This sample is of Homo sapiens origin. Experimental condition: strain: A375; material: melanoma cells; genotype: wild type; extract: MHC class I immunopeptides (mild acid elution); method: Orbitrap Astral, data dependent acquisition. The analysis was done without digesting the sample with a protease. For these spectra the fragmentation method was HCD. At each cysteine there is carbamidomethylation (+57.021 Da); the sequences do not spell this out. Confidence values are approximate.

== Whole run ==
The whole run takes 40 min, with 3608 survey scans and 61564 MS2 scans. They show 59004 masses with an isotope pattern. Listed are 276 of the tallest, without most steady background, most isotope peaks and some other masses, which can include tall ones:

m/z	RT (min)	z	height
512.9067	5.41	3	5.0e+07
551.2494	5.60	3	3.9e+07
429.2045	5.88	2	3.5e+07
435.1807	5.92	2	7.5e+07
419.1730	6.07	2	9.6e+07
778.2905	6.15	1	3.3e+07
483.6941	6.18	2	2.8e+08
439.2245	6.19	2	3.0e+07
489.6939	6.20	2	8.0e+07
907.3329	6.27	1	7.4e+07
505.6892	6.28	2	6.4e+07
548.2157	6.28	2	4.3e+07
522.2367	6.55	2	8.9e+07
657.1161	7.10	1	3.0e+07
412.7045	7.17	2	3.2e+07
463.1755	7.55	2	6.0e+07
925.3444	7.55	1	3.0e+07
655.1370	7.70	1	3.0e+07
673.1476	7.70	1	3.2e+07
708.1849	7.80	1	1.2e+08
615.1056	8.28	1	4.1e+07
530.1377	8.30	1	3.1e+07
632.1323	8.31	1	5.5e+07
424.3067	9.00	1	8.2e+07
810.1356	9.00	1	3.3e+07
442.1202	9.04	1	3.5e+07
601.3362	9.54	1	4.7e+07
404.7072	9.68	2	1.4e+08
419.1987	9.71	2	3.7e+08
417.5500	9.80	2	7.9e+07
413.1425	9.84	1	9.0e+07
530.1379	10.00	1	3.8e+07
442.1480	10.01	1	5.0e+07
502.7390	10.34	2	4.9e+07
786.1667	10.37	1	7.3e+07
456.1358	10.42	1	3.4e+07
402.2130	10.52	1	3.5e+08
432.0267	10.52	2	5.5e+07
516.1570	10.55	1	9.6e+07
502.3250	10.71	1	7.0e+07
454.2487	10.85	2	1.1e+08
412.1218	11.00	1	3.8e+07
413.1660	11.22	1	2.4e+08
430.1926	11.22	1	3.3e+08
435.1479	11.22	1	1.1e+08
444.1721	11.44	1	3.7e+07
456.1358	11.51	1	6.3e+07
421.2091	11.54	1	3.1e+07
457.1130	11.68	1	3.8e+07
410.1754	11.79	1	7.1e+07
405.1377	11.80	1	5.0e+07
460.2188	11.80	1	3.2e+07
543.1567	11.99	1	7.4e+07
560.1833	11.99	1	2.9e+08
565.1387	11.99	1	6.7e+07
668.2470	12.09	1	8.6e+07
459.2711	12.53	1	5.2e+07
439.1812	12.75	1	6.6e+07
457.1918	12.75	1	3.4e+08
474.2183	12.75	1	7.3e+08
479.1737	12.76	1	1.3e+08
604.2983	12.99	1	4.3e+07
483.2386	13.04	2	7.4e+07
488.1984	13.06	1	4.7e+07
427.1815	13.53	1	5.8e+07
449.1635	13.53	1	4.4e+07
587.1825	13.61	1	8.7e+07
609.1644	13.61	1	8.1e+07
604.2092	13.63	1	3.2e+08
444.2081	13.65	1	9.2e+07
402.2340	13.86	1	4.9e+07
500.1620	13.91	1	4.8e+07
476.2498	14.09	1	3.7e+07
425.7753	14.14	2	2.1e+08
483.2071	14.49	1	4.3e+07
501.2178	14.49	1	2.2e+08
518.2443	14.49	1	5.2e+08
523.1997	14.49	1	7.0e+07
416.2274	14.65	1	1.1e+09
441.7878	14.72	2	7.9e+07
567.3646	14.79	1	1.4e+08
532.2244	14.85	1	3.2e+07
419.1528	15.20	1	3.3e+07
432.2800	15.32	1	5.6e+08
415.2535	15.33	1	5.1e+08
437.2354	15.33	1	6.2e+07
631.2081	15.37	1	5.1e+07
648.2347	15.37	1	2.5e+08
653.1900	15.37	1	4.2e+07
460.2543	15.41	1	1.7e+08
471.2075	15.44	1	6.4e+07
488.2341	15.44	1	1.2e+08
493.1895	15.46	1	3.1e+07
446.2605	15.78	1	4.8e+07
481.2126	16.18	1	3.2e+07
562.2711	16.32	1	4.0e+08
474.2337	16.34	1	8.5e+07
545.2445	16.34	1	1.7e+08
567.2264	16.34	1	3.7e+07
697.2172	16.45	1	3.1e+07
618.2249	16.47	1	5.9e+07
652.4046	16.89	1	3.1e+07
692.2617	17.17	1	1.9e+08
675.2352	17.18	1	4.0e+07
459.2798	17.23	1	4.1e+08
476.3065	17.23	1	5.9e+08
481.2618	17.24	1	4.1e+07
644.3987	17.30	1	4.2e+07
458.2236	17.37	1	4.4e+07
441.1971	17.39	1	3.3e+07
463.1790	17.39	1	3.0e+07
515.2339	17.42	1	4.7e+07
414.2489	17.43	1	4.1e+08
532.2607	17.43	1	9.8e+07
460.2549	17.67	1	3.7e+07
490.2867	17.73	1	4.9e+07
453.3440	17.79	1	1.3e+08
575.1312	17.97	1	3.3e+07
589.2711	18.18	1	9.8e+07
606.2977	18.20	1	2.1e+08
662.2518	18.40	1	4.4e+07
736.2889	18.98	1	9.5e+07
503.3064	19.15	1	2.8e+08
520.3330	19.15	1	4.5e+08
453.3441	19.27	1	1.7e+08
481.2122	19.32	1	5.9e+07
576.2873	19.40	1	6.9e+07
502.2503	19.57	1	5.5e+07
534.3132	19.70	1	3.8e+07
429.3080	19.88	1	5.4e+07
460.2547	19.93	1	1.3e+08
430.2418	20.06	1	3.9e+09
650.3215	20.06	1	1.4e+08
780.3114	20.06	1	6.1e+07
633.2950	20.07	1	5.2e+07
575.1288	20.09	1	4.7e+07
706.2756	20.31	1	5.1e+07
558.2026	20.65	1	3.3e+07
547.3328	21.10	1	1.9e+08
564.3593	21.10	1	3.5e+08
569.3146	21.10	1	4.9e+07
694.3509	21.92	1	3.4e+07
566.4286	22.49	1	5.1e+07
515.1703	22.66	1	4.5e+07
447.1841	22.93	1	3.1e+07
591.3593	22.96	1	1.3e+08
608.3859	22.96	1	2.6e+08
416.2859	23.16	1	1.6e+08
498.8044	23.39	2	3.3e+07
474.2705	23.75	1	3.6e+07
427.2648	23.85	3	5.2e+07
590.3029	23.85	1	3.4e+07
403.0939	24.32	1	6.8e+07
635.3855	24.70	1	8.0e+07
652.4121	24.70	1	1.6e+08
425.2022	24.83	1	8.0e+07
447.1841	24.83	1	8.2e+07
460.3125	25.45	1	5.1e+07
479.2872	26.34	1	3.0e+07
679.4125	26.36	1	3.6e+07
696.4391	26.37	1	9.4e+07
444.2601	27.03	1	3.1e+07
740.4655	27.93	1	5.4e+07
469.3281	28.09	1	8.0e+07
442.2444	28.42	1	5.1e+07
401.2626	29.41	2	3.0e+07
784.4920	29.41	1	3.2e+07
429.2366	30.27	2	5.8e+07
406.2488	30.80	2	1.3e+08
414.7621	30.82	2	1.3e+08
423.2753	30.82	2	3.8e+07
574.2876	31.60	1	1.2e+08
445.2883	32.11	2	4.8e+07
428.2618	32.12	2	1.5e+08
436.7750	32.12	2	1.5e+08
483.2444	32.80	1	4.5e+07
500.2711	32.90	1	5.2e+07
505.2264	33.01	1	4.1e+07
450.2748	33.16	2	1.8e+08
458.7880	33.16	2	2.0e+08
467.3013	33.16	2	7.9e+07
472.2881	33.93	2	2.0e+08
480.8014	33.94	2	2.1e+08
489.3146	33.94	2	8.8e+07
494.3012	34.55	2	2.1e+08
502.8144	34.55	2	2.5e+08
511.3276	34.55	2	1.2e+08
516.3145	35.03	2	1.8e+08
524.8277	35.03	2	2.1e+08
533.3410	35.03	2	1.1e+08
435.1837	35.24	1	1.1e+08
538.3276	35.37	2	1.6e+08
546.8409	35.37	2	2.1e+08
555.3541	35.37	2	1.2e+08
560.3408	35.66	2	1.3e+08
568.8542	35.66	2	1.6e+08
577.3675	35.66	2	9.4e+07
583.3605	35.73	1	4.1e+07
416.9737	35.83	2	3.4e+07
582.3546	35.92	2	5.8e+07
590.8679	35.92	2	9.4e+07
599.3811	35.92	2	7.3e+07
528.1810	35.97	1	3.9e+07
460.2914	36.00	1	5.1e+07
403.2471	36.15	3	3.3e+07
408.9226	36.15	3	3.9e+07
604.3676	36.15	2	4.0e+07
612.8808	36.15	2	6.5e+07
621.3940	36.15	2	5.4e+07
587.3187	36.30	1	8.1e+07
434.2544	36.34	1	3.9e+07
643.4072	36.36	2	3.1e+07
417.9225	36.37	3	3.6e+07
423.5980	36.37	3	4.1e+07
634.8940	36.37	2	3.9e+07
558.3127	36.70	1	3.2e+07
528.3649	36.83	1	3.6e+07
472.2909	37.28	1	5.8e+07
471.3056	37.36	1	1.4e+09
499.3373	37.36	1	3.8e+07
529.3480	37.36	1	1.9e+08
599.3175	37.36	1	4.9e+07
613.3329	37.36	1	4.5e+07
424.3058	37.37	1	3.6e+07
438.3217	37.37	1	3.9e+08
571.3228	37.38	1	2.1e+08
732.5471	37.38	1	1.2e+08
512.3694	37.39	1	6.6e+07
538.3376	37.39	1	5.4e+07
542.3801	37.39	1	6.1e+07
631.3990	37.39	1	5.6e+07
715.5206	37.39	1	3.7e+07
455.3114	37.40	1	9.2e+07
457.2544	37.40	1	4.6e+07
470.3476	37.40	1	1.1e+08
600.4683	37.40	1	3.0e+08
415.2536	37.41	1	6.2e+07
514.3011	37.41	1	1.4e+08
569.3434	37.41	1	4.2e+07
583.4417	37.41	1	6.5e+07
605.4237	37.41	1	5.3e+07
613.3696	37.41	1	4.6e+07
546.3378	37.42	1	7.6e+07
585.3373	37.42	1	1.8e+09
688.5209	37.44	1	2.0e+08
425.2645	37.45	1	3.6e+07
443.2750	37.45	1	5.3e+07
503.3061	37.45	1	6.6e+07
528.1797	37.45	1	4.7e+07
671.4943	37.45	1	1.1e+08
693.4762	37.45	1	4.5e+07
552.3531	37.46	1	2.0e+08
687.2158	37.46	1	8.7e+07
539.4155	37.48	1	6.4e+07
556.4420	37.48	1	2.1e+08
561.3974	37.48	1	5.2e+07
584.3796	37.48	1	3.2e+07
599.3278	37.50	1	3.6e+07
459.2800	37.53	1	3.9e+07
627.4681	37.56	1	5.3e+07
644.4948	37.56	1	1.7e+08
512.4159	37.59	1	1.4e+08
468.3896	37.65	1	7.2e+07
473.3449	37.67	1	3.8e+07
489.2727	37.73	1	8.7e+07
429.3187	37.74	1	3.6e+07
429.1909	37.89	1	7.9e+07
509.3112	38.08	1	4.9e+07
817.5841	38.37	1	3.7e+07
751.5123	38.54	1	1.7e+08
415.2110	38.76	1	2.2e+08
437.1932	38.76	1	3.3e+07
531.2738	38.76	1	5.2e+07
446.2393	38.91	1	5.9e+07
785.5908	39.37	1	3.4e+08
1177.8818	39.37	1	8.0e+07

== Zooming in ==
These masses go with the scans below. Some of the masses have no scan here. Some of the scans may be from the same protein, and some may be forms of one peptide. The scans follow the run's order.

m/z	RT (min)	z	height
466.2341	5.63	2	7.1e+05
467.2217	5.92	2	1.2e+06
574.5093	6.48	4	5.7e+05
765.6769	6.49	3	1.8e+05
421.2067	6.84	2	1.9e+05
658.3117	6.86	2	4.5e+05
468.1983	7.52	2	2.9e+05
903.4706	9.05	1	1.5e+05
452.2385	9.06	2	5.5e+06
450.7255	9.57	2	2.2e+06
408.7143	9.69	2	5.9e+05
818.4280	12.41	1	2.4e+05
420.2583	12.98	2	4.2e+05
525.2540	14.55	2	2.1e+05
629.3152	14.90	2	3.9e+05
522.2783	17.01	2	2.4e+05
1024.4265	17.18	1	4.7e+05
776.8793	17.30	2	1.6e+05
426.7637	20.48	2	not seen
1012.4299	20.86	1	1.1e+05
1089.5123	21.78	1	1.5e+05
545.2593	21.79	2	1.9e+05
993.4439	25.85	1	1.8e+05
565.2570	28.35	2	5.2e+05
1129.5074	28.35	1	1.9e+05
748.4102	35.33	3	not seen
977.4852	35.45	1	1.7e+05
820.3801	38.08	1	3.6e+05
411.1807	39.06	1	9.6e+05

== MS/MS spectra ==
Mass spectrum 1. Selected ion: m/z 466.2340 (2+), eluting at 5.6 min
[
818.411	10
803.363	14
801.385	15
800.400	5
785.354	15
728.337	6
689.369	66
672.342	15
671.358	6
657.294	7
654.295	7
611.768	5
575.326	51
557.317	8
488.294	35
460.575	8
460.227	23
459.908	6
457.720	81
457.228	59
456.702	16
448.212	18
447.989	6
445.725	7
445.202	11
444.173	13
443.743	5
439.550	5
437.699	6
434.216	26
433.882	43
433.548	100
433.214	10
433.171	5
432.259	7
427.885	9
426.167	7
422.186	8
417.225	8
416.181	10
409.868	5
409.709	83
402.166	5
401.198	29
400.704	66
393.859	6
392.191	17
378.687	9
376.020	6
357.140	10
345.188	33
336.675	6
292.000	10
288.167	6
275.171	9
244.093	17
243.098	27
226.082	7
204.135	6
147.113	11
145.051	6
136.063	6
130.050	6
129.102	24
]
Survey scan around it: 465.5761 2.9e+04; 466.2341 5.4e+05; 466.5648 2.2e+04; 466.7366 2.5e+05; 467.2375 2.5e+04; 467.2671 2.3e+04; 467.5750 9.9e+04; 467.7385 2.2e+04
Shortlist:
1) (ac)-AENSGRAGK, 99%
From: Prefoldin subunit 2 (PFDN2, Q9UHV9)
Peak annotations: 409.709 is y8(2+); 457.720 is parent-NH3(2+); 689.369 is y7; 400.704 is y8-H2O(2+); 457.228 is parent-H2O(2+); 575.326 is y6; 488.294 is y5; 345.188 is y7(2+); 401.198 is y8-NH3(2+); 243.098 is b2; 129.102 is y1-H2O; 244.093 is internal EN; 672.342 is y7-NH3; 785.354 is b8; 801.385 is y8-NH3; 444.173 is b4; 147.113 is y1; 818.411 is y8; 357.140 is b3; 275.171 is y3; 557.317 is y6-H2O; 657.294 is b6; 226.082 is internal EN-H2O; 336.675 is y7-NH3(2+); 204.135 is y2; 728.337 is b7; 671.358 is y7-H2O; 288.167 is y6(2+); 800.400 is y8-H2O

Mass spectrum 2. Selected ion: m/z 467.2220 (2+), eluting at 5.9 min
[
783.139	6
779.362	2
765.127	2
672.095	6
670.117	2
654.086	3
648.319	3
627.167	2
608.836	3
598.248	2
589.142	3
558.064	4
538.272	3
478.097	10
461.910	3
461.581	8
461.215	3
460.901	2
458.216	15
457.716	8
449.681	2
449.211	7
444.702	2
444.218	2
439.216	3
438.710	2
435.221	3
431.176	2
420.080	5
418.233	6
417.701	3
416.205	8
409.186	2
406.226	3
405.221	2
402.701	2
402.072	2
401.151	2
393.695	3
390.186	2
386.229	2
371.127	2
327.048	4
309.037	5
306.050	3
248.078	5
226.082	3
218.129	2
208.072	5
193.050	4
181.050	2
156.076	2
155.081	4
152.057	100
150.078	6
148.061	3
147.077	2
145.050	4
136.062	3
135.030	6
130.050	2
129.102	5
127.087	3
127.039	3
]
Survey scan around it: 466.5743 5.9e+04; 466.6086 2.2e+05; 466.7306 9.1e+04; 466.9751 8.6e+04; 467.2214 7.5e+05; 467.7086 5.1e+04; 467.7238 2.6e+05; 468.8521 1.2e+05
Shortlist:
1) GPMDKKEE, 90%
From: B-cell receptor-associated protein 31 (BCAP31, P51572)
Peak annotations: 458.216 is parent-H2O(2+); 155.081 is b2; 148.061 is y1; 648.319 is y5; 393.695 is b7(2+); 127.087 is a2; 779.362 is y6; 438.710 is y7(2+); 390.186 is y6(2+); 401.151 is b4; 130.050 is y1-H2O

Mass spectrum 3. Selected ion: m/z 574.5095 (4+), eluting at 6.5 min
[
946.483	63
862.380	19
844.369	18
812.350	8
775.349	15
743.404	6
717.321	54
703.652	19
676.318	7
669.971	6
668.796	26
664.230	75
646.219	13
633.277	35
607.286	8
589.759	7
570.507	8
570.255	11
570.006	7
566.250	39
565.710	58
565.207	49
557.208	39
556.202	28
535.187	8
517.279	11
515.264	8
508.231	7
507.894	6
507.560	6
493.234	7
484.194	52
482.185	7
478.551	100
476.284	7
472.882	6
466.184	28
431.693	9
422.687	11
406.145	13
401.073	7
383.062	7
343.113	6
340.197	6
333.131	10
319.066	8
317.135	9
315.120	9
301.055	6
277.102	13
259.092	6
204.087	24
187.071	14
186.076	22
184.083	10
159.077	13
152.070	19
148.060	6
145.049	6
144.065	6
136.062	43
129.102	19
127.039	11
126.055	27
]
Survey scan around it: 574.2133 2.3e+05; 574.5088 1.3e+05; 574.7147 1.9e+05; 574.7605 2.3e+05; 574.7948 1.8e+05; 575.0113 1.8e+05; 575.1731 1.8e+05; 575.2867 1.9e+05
Shortlist:
1) GETKTEESPASDEAGEKEAKSD, 90%
From: Non-histone chromosomal protein HMG-14 (HMGN1, P05114)
Peak annotations: 478.551 is y14(3+); 717.321 is y14(2+); 633.277 is y12(2+); 668.796 is y13(2+); 703.652 is y20(3+); 862.380 is b8; 844.369 is b8-H2O; 775.349 is b7; 187.071 is b2; 159.077 is a2; 422.687 is b8-H2O(2+); 570.255 is parent-NH3(4+); 431.693 is b8(2+); 570.507 is parent-NH3(4+)+i; 570.006 is parent-H2O(4+); 508.231 is y15(3+)+2i; 589.759 is y11(2+); 507.894 is y15(3+)+i; 669.971 is y19(3+); 507.560 is y15(3+)

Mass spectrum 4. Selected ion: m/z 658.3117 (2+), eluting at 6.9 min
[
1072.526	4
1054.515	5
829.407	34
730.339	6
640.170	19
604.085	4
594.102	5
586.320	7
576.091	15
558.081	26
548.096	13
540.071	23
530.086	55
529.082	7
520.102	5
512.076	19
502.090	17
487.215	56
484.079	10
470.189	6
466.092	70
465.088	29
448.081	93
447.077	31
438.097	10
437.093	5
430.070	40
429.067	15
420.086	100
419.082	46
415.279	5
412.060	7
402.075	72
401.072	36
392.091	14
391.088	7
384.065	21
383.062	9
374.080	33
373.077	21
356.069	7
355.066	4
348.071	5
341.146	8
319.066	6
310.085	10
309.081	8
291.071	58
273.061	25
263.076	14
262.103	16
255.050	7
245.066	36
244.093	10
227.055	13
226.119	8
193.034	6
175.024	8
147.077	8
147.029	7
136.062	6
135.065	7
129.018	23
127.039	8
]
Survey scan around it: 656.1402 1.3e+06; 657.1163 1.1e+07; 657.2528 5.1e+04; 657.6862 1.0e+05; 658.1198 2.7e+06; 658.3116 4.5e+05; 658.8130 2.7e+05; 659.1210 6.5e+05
Shortlist:
1) NETQKEVPQDQ, 90%
From: Small ribosomal subunit protein mS23 (MRPS23, Q9Y3D9)
Peak annotations: 487.215 is y4; 829.407 is b7; 262.103 is y2; 244.093 is b2; 147.077 is y1; 470.189 is y4-NH3; 730.339 is b6; 1054.515 is b9; 1072.526 is y9

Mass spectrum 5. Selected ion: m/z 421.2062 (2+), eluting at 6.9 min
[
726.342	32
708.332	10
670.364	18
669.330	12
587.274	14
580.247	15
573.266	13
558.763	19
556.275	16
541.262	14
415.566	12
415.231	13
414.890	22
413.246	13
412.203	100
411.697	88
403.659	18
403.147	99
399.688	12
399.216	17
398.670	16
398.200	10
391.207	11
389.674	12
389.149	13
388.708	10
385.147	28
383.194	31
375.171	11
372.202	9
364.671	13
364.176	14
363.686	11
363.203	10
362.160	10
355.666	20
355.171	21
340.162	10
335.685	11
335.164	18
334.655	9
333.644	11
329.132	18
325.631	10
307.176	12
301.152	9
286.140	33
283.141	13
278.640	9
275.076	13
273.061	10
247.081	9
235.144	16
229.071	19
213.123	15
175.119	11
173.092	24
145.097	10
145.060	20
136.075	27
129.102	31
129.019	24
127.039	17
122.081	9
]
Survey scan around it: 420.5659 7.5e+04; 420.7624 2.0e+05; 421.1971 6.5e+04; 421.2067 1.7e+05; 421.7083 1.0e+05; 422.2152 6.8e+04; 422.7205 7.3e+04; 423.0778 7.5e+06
Shortlist: no confident match

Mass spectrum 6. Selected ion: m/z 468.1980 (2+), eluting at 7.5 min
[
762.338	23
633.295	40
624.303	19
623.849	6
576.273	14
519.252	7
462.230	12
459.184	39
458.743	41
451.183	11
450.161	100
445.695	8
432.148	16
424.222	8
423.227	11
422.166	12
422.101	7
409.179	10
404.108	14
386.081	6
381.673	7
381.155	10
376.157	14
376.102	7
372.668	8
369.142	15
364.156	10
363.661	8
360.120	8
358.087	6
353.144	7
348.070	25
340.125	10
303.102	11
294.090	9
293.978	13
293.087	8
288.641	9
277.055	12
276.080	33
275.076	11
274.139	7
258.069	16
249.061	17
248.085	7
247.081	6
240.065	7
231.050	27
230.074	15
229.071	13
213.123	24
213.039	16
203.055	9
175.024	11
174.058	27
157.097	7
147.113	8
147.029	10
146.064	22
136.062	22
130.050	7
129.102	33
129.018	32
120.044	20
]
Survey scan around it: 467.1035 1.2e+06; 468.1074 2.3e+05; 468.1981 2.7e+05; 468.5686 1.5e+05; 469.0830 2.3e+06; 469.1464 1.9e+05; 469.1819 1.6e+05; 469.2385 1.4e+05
Shortlist:
1) (ac)-MEGGGGSGNK, 99%
From: Mitochondrial import inner membrane translocase subunit Tim23 (TIMM23, O14925)
Peak annotations: 633.295 is y8; 129.102 is y1-H2O; 174.058 is b1; 762.338 is y9; 146.064 is a1; 576.273 is y7; 462.230 is y5; 303.102 is b2; 288.641 is y7(2+); 360.120 is b3; 372.668 is y9-H2O(2+); 147.113 is y1; 381.673 is y9(2+); 519.252 is y6

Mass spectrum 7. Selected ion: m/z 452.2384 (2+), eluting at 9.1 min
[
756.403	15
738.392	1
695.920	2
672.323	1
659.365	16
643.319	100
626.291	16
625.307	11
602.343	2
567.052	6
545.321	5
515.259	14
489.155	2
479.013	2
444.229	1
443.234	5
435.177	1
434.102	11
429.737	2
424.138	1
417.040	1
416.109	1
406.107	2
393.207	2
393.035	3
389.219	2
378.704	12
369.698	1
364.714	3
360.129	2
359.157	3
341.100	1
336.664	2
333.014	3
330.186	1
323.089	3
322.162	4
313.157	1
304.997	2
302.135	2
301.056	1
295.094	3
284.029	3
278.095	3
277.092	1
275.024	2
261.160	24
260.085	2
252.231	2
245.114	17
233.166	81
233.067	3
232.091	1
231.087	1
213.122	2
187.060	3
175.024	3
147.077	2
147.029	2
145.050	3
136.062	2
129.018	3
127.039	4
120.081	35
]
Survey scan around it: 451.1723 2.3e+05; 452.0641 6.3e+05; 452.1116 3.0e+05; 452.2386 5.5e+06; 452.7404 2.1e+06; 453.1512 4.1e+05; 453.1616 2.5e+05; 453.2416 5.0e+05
Shortlist:
1) FIQRGGPE, 99%
From: Alpha-ketoglutarate dehydrogenase component 4 (KGD4, P82909)
Peak annotations: 643.319 is y6; 233.166 is a2; 120.081 is immonium F; 261.160 is b2; 245.114 is y2; 659.365 is b6; 626.291 is y6-NH3; 515.259 is y5; 625.307 is y6-H2O; 545.321 is b4; 443.234 is parent-H2O(2+); 322.162 is y6(2+); 359.157 is y4; 389.219 is b3; 602.343 is b5; 302.135 is y3; 369.698 is y7-H2O(2+); 330.186 is b6(2+); 313.157 is y6-H2O(2+)

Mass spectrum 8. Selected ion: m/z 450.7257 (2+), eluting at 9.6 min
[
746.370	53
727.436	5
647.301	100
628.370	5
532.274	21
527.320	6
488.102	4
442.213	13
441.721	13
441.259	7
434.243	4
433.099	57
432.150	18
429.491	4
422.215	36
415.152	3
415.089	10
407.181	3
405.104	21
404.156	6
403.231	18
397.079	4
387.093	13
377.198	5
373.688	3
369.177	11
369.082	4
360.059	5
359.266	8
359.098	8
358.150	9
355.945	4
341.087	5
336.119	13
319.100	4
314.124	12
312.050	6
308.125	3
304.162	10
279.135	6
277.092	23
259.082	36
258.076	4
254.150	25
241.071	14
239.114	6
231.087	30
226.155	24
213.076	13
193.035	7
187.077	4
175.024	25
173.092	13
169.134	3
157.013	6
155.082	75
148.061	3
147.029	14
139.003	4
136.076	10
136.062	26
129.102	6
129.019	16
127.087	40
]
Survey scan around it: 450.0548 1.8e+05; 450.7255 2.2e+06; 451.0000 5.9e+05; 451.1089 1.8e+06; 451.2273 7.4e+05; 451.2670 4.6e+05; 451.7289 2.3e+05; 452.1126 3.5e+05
Shortlist:
1) GPVDEVRE, 99%
From: Cathepsin D (CTSD, P07339)
Peak annotations: 647.301 is y5; 155.082 is b2; 746.370 is y6; 127.087 is a2; 422.215 is y7(2+); 254.150 is b3; 226.155 is a3; 532.274 is y4; 403.231 is y3; 442.213 is parent-NH3(2+); 441.721 is parent-H2O(2+); 369.177 is b4; 304.162 is y2; 377.198 is b7(2+); 148.061 is y1; 373.688 is y6(2+)

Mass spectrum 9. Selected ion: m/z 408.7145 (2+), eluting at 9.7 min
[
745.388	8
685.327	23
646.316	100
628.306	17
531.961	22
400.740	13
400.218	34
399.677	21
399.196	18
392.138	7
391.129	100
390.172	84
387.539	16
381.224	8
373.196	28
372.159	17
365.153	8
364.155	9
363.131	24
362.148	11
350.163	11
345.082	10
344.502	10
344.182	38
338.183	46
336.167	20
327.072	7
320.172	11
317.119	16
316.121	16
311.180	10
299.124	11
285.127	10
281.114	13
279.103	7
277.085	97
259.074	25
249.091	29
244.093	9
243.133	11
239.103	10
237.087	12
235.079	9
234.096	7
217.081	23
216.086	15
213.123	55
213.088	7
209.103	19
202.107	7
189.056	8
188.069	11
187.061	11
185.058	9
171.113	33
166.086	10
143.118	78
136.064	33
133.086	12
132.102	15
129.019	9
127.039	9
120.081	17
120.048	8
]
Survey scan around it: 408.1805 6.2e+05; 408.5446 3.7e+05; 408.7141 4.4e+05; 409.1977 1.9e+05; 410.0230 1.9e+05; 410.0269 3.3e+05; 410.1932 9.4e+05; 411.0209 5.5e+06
Shortlist:
1) AVARDDGL, 95%
From: Transgelin-2 (TAGLN2, P37802)
Peak annotations: 646.316 is y6; 143.118 is a2; 171.113 is b2; 373.196 is y7(2+); 685.327 is b7; 628.306 is b6; 132.102 is y1; 381.224 is b4-NH3; 745.388 is y7

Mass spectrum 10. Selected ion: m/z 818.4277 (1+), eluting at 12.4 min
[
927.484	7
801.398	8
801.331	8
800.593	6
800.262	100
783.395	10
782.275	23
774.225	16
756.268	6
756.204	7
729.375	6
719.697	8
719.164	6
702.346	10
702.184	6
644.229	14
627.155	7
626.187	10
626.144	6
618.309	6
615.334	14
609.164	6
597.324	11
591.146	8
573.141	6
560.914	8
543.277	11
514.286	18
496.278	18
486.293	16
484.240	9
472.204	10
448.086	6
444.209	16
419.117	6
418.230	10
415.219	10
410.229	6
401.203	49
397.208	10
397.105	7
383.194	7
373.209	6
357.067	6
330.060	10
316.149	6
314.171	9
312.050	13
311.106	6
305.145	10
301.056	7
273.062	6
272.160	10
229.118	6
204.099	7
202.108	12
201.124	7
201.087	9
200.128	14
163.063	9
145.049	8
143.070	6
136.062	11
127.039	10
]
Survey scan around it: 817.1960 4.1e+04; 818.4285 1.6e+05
Shortlist:
1) TVAEITNA, 99%
From: Tubulin alpha-1C chain (TUBA1C, Q9BQE3)
Peak annotations: 401.203 is b4; 496.278 is b5-H2O; 514.286 is b5; 486.293 is a5; 615.334 is b6; 597.324 is b6-H2O; 415.219 is internal AEIT; 272.160 is b3; 418.230 is y4; 305.145 is y3; 314.171 is internal AEI; 801.398 is parent-NH3; 383.194 is b4-H2O; 201.124 is b2; 204.099 is y2; 373.209 is a4; 729.375 is b7; 618.309 is y6

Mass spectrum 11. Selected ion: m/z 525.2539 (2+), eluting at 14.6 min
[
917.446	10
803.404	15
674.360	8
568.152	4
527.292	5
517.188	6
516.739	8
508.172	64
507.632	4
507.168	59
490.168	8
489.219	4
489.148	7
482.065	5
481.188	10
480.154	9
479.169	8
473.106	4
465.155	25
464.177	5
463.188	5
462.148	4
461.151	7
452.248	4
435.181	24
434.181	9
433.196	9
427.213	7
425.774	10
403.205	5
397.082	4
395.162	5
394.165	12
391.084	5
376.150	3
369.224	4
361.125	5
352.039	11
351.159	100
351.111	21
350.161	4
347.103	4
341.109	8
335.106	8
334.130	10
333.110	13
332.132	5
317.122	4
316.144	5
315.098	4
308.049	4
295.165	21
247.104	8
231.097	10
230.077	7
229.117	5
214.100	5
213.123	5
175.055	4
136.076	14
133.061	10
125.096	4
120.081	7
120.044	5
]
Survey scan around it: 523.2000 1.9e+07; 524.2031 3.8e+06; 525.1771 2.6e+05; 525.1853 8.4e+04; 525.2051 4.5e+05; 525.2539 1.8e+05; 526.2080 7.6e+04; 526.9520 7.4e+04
Shortlist:
1) (ac)-AVRASFENN, 90%
From: Eukaryotic translation initiation factor 6 (EIF6, P56537)
Peak annotations: 803.404 is b7; 133.061 is y1; 917.446 is b8; 674.360 is b6; 516.739 is parent-NH3(2+); 247.104 is y2; 230.077 is y2-NH3; 120.081 is immonium F; 527.292 is b5; 213.123 is b2; 369.224 is b3; 376.150 is y3

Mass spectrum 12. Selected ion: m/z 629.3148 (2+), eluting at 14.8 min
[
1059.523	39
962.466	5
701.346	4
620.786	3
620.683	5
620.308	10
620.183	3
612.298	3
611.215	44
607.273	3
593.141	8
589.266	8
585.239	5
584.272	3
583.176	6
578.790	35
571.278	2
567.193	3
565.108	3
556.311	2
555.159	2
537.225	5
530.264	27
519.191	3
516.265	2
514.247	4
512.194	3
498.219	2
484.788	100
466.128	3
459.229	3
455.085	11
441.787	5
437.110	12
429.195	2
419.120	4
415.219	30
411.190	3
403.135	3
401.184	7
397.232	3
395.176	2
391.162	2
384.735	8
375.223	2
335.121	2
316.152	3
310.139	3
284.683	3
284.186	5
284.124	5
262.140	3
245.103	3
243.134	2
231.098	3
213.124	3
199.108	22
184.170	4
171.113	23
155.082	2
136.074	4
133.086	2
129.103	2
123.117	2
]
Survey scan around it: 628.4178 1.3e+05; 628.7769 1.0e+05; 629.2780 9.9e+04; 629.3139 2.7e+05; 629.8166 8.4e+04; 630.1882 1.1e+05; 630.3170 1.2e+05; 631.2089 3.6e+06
Shortlist:
1) TPPSEELELDK, 99%
From: tRNA methyltransferase 10 homolog C (TRMT10C, Q7L0Y3)
Peak annotations: 1059.523 is y9; 578.790 is y10(2+); 530.264 is y9(2+); 171.113 is a2; 199.108 is b2; 620.308 is parent-H2O(2+); 962.466 is y8; 262.140 is y2; 411.190 is internal PPSE; 375.223 is y3; 129.103 is y1-H2O

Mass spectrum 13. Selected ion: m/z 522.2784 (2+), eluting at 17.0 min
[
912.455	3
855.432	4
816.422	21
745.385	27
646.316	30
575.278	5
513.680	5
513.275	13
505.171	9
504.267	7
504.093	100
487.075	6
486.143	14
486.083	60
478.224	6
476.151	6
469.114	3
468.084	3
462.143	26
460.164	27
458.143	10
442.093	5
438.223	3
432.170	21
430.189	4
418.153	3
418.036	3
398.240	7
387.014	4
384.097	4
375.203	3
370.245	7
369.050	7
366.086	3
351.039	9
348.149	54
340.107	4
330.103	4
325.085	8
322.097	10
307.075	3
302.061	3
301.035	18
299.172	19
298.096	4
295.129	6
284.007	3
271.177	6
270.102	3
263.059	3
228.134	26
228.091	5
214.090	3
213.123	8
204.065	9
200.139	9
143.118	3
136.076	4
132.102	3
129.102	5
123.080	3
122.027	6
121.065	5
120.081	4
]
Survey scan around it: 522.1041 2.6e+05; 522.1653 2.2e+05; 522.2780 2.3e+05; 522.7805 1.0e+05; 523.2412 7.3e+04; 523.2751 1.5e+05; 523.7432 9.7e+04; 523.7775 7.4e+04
Compared with scan 9, this peptide measures about 227.13 Da heavier. The peaks in common include that scan's y1, y6 and y7. Shifted by that mass: scan 9's b2 to 398.240 (b5 here), b6 to 855.432 (b9 here), b7 to 912.455 (b10 here).
Shortlist:
1) GGLAVARDDGL, 99%
From: Transgelin-2 (TAGLN2, P37802)
Peak annotations: 646.316 is y6; 745.385 is y7; 228.134 is b3; 816.422 is y8; 299.172 is b4; 513.275 is parent-H2O(2+); 200.139 is a3; 370.245 is a5; 398.240 is b5; 271.177 is a4; 575.278 is y5; 855.432 is b9; 912.455 is b10; 132.102 is y1

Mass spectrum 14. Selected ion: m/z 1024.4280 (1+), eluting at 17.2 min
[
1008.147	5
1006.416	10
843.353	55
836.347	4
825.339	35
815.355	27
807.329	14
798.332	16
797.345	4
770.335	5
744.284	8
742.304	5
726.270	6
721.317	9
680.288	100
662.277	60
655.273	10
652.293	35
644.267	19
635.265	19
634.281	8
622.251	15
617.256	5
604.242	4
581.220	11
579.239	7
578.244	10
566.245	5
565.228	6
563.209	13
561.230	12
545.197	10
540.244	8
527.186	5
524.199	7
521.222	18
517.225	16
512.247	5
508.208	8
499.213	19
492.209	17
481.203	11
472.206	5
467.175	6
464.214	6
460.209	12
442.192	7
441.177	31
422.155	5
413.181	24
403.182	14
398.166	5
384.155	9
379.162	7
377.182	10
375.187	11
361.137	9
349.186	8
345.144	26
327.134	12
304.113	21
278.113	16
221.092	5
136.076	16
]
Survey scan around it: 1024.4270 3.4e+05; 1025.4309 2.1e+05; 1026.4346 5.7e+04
Shortlist:
1) TSDVGGYYY, 99%
From: Microtubule-associated protein 1B (MAP1B, P46821)
Peak annotations: 680.288 is b7; 662.277 is b7-H2O; 843.353 is b8; 825.339 is b8-H2O; 652.293 is a7; 441.177 is internal GGYY; 815.355 is a8; 345.144 is y2; 304.113 is b3; 499.213 is b6-H2O; 278.113 is internal GGY; 136.076 is immonium Y; 517.225 is b6; 622.251 is y5; 403.182 is b4; 460.209 is b5; 327.134 is y2-H2O; 375.187 is a4; 377.182 is internal VGGY; 1006.416 is parent-H2O; 721.317 is y6; 384.155 is internal GYY; 508.208 is y3; 442.192 is b5-H2O; 565.228 is y4; 221.092 is internal GY; 836.347 is y7

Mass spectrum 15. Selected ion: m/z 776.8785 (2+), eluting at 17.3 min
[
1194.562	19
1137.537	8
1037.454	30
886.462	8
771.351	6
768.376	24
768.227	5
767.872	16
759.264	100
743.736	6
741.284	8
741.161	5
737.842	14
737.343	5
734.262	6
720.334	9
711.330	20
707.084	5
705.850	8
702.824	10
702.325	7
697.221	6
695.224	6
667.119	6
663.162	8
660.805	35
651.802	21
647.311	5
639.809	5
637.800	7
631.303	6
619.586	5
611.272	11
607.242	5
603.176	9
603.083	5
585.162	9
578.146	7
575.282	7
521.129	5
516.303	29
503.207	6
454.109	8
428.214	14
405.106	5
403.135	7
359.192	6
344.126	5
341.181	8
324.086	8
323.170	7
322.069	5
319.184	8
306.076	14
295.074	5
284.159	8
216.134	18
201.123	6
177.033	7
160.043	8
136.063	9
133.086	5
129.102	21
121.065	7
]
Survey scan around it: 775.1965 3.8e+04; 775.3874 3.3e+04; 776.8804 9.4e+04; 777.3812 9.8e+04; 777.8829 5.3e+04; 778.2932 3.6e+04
Shortlist:
1) (ac)-TSKGPEEEHPSVTL, 98%
From: Aminoacylase-1 (ACY1, Q03154)
Peak annotations: 660.805 is b12(2+); 1037.454 is b9; 516.303 is y5; 768.376 is parent-H2O(2+)+i; 651.802 is b12-H2O(2+); 711.330 is b13(2+); 1194.562 is y11; 767.872 is parent-H2O(2+); 611.272 is b11(2+); 702.824 is b13-NH3(2+); 1137.537 is y10; 341.181 is b3-H2O; 284.159 is internal PSV; 702.325 is b13-H2O(2+); 771.351 is b7; 359.192 is b3

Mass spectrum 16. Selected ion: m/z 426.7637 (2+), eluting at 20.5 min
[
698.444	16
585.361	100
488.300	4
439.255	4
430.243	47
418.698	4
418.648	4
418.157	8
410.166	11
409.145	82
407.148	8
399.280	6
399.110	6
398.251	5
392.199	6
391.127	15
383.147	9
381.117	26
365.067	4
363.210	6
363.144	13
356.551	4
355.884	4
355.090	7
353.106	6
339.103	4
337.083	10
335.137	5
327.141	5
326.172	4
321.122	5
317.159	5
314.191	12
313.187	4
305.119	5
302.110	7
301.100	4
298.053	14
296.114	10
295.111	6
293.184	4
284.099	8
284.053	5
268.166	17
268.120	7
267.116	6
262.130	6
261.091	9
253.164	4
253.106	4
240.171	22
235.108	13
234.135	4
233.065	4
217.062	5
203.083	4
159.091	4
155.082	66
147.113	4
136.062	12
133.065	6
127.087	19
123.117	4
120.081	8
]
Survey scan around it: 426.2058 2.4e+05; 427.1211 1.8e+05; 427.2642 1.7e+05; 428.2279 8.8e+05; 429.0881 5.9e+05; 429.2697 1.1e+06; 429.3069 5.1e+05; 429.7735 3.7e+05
Shortlist:
1) GPIPEVLK, 80%
2) GPLPIVVAS, 5%
More than one sequence is compatible with the scan.
From: Cathepsin D (CTSD, P07339), if the peptide is right
Peak annotations for the leading candidate: 585.361 is y5; 155.082 is b2; 240.171 is a3; 127.087 is a2; 268.166 is b3; 698.444 is y6; 398.251 is y7(2+); 326.172 is internal PEV; 439.255 is internal IPEV; 147.113 is y1; 293.184 is y5(2+)

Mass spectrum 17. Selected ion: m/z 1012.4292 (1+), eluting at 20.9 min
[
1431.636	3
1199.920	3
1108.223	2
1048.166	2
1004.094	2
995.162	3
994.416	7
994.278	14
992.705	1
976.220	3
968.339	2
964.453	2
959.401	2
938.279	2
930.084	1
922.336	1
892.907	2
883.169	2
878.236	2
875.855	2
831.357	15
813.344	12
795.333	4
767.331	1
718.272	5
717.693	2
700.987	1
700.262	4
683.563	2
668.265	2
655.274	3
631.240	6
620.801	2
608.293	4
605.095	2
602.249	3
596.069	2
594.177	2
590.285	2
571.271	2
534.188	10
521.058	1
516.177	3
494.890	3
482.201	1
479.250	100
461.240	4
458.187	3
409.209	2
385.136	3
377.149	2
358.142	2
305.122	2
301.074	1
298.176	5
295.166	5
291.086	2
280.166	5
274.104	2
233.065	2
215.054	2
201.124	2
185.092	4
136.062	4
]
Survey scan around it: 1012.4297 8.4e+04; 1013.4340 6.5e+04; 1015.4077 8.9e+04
Shortlist:
1) GTDMEPSLY, 99%
From: DNA polymerase alpha catalytic subunit (POLA1, P09884)
Peak annotations: 479.250 is y4; 831.357 is b8; 813.344 is b8-H2O; 534.188 is b5; 994.416 is parent-H2O; 631.240 is b6; 718.272 is b7; 295.166 is y2; 298.176 is internal PSL; 280.166 is internal PSL-H2O; 700.262 is b7-H2O; 185.092 is internal PS; 461.240 is y4-H2O; 608.293 is y5; 516.177 is b5-H2O; 274.104 is b3; 358.142 is internal MEP; 590.285 is y5-H2O; 201.124 is internal SL

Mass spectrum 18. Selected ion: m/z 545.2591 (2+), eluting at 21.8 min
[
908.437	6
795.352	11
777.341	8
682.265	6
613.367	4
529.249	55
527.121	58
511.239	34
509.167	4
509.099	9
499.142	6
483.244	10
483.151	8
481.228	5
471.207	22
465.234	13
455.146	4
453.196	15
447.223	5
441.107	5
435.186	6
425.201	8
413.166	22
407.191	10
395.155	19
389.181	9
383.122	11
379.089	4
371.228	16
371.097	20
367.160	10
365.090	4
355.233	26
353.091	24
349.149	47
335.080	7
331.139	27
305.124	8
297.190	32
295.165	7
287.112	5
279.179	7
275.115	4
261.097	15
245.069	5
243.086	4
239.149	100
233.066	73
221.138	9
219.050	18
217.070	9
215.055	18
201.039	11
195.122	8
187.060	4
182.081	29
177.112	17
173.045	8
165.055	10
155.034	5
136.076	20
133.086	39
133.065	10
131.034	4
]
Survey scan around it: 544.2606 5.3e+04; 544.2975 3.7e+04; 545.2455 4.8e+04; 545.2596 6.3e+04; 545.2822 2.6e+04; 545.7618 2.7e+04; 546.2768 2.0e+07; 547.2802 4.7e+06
Shortlist:
1) YSESSQLLY, 90%
From: DNA polymerase alpha catalytic subunit (POLA1, P09884)
Peak annotations: 182.081 is y1; 136.076 is immonium Y; 795.352 is b7; 777.341 is b7-H2O; 295.165 is y2; 908.437 is b8; 682.265 is b6

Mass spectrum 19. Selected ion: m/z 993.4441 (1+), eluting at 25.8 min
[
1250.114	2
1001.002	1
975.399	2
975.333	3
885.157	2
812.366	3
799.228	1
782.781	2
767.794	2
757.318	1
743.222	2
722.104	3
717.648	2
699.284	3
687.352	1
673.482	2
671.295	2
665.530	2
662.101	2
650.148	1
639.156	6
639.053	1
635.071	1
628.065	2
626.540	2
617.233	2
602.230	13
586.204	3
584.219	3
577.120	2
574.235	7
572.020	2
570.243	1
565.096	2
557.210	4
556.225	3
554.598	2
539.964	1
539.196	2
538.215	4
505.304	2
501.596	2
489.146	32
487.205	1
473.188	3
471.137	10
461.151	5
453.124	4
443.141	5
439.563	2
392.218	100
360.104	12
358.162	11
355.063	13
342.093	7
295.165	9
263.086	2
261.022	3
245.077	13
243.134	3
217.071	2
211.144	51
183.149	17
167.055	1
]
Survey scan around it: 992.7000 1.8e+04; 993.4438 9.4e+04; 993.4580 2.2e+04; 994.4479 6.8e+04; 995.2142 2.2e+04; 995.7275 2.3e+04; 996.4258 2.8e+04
Shortlist:
1) EDDEIPLY, 99%
From: Cytochrome c oxidase subunit 7A2, mitochondrial (COX7A2, P14406)
Peak annotations: 392.218 is y3; 211.144 is internal IP; 489.146 is b4; 183.149 is internal IP-CO; 602.230 is b5; 245.077 is b2; 360.104 is b3; 358.162 is internal DEI; 471.137 is b4-H2O; 295.165 is y2; 574.235 is a5; 461.151 is a4; 243.134 is internal EI; 584.219 is b5-H2O; 699.284 is b6; 473.188 is internal DDEI; 812.366 is b7; 505.304 is y4

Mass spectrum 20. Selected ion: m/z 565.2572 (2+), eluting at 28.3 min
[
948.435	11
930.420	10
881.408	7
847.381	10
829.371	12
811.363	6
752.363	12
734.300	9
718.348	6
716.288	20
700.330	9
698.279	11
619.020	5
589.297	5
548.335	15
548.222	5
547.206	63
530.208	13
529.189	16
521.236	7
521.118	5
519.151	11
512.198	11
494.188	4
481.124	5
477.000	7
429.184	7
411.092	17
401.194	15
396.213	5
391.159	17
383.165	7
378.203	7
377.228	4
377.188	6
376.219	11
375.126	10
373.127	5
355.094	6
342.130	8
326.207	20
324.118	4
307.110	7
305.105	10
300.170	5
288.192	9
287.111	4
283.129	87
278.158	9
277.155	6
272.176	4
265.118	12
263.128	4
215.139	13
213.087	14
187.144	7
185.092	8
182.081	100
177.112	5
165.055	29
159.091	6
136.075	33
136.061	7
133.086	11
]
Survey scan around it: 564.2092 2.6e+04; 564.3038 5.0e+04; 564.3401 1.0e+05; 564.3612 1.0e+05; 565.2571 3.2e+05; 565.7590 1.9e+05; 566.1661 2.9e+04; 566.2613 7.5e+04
Shortlist:
1) ETESTWLTY, 99%
From: Brain and acute leukemia cytoplasmic protein (BAALC, Q8WXS3)
Peak annotations: 182.081 is y1; 283.129 is y2; 136.075 is immonium Y; 716.288 is b6-H2O; 213.087 is b2-H2O; 215.139 is internal LT; 530.208 is b5-H2O; 265.118 is y2-H2O; 752.363 is y6-H2O; 829.371 is b7-H2O; 948.435 is b8; 930.420 is b8-H2O; 847.381 is b7; 734.300 is b6; 342.130 is b3-H2O; 378.203 is y3-H2O; 187.144 is internal LT-CO; 881.408 is y7-H2O; 159.091 is immonium W; 548.222 is b5; 396.213 is y3; 300.170 is internal WL; 272.176 is internal WL-CO

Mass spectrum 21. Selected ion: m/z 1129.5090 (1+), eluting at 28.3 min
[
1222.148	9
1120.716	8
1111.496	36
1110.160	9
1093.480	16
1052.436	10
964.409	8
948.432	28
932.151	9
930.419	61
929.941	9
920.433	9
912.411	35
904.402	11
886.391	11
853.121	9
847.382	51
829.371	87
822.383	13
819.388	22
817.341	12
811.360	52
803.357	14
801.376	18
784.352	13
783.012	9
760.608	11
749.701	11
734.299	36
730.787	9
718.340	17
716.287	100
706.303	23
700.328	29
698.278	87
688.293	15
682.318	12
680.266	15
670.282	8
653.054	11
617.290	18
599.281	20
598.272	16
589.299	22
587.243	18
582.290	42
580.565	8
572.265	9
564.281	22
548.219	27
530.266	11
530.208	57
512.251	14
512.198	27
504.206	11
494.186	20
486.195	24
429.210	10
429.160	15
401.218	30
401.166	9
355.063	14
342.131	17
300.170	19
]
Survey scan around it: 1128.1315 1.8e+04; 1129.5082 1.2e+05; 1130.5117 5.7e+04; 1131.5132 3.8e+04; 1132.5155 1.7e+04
The same neutral mass as scan 20, in a different charge state and at about the same time. Recurring here: scan 20's b5, b6, b7 and b8.
Shortlist:
1) ETESTWLTY, 99%
From: Brain and acute leukemia cytoplasmic protein (BAALC, Q8WXS3)
Peak annotations: 716.287 is b6-H2O; 829.371 is b7-H2O; 930.419 is b8-H2O; 530.208 is b5-H2O; 847.382 is b7; 582.290 is y4; 734.299 is b6; 1111.496 is parent-H2O; 401.218 is internal TWL; 948.432 is b8; 548.219 is b5; 706.303 is a6; 819.388 is a7; 564.281 is y4-H2O; 429.160 is b4-H2O; 504.206 is internal ESTW; 920.433 is a8

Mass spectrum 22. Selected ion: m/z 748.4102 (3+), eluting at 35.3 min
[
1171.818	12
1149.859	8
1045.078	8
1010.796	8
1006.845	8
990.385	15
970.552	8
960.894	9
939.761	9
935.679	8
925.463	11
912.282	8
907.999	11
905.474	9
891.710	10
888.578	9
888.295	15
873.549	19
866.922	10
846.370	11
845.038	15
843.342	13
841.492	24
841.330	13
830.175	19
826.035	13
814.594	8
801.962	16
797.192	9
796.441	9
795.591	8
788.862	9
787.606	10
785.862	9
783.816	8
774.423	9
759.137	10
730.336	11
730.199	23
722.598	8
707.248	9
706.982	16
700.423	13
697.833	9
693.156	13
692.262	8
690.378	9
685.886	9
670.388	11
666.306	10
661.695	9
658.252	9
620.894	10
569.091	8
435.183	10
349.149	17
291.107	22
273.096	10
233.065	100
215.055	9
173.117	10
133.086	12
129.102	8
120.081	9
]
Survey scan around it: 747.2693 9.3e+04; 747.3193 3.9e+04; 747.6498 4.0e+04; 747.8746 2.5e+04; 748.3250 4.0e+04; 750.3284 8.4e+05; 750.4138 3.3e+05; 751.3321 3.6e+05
Shortlist: unassigned

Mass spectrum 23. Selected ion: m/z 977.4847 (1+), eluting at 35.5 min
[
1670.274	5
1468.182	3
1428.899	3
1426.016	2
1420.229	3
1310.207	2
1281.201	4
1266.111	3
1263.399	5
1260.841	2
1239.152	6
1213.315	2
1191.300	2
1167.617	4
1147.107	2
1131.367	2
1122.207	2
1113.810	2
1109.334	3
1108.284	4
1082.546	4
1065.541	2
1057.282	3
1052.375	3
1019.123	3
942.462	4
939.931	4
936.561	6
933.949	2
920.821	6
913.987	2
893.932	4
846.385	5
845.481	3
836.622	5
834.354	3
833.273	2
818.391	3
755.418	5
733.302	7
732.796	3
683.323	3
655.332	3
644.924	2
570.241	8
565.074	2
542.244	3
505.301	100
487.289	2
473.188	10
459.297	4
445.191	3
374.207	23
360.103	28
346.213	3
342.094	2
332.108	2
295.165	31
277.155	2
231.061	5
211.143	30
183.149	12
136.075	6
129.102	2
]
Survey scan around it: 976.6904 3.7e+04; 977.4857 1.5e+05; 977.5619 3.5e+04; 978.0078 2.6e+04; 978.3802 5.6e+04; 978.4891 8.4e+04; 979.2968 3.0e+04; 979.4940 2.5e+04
Shortlist:
1) DDEIPLYL, 99%
From: Cytochrome c oxidase subunit 7A2, mitochondrial (COX7A2, P14406)
Peak annotations: 505.301 is y4; 295.165 is y2; 211.143 is internal IP; 360.103 is b3; 374.207 is internal PLY; 183.149 is internal IP-CO; 473.188 is b4; 570.241 is b5; 136.075 is immonium Y; 231.061 is b2; 846.385 is b7; 683.323 is b6; 542.244 is a5; 655.332 is a6; 445.191 is a4; 818.391 is a7; 487.289 is y4-H2O; 277.155 is y2-H2O; 332.108 is a3

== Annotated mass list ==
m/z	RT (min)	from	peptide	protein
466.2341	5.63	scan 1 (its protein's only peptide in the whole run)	(ac)-AENSGRAGK	PFDN2 (rests on one peptide)
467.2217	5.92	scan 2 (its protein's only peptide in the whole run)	GPMDKKEE	BCAP31 (rests on one peptide)
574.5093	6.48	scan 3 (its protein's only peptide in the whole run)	GETKTEESPASDEAGEKEAKSD	HMGN1 (rests on one peptide)
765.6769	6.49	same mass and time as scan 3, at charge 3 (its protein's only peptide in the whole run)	GETKTEESPASDEAGEKEAKSD	HMGN1 (rests on one peptide)
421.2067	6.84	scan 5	not assigned	-
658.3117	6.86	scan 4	NETQKEVPQDQ	MRPS23
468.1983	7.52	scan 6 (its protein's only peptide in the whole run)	(ac)-MEGGGGSGNK	TIMM23 (rests on one peptide)
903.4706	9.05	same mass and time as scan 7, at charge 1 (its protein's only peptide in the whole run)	FIQRGGPE	KGD4 (rests on one peptide)
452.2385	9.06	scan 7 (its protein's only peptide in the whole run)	FIQRGGPE	KGD4 (rests on one peptide)
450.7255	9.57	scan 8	GPVDEVRE	CTSD
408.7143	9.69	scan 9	AVARDDGL	TAGLN2
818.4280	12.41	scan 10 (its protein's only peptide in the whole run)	TVAEITNA	TUBA1C (rests on one peptide)
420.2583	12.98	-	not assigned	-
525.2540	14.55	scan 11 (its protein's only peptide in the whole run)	(ac)-AVRASFENN	EIF6 (rests on one peptide)
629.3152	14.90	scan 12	TPPSEELELDK	TRMT10C
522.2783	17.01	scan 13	GGLAVARDDGL	TAGLN2
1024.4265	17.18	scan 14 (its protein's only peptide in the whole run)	TSDVGGYYY	MAP1B (rests on one peptide)
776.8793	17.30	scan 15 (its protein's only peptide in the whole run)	(ac)-TSKGPEEEHPSVTL	ACY1 (rests on one peptide)
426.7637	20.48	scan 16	GPIPEVLK (uncertain)	CTSD, if the peptide is right
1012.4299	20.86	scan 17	GTDMEPSLY	POLA1
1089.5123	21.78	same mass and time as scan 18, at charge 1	YSESSQLLY	POLA1
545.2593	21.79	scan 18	YSESSQLLY	POLA1
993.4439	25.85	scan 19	EDDEIPLY	COX7A2
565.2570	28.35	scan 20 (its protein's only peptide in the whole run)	ETESTWLTY	BAALC (rests on one peptide)
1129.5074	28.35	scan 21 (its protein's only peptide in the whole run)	ETESTWLTY	BAALC (rests on one peptide)
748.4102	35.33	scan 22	not assigned	-
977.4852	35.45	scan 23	DDEIPLYL	COX7A2
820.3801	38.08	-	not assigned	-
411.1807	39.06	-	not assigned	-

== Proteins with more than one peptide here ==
- Scans 9 and 13: 2 peptides of Transgelin-2 (TAGLN2, P37802). These scans cover residues 133-143 of its 199 residues.
- Scans 17 and 18: 2 peptides of DNA polymerase alpha catalytic subunit (POLA1, P09884). These scans cover residues 732-740 and 1300-1308 of its 1462 residues.
- Scans 19 and 23: 2 peptides of Cytochrome c oxidase subunit 7A2, mitochondrial (COX7A2, P14406). These scans cover residues 37-45 of its 83 residues.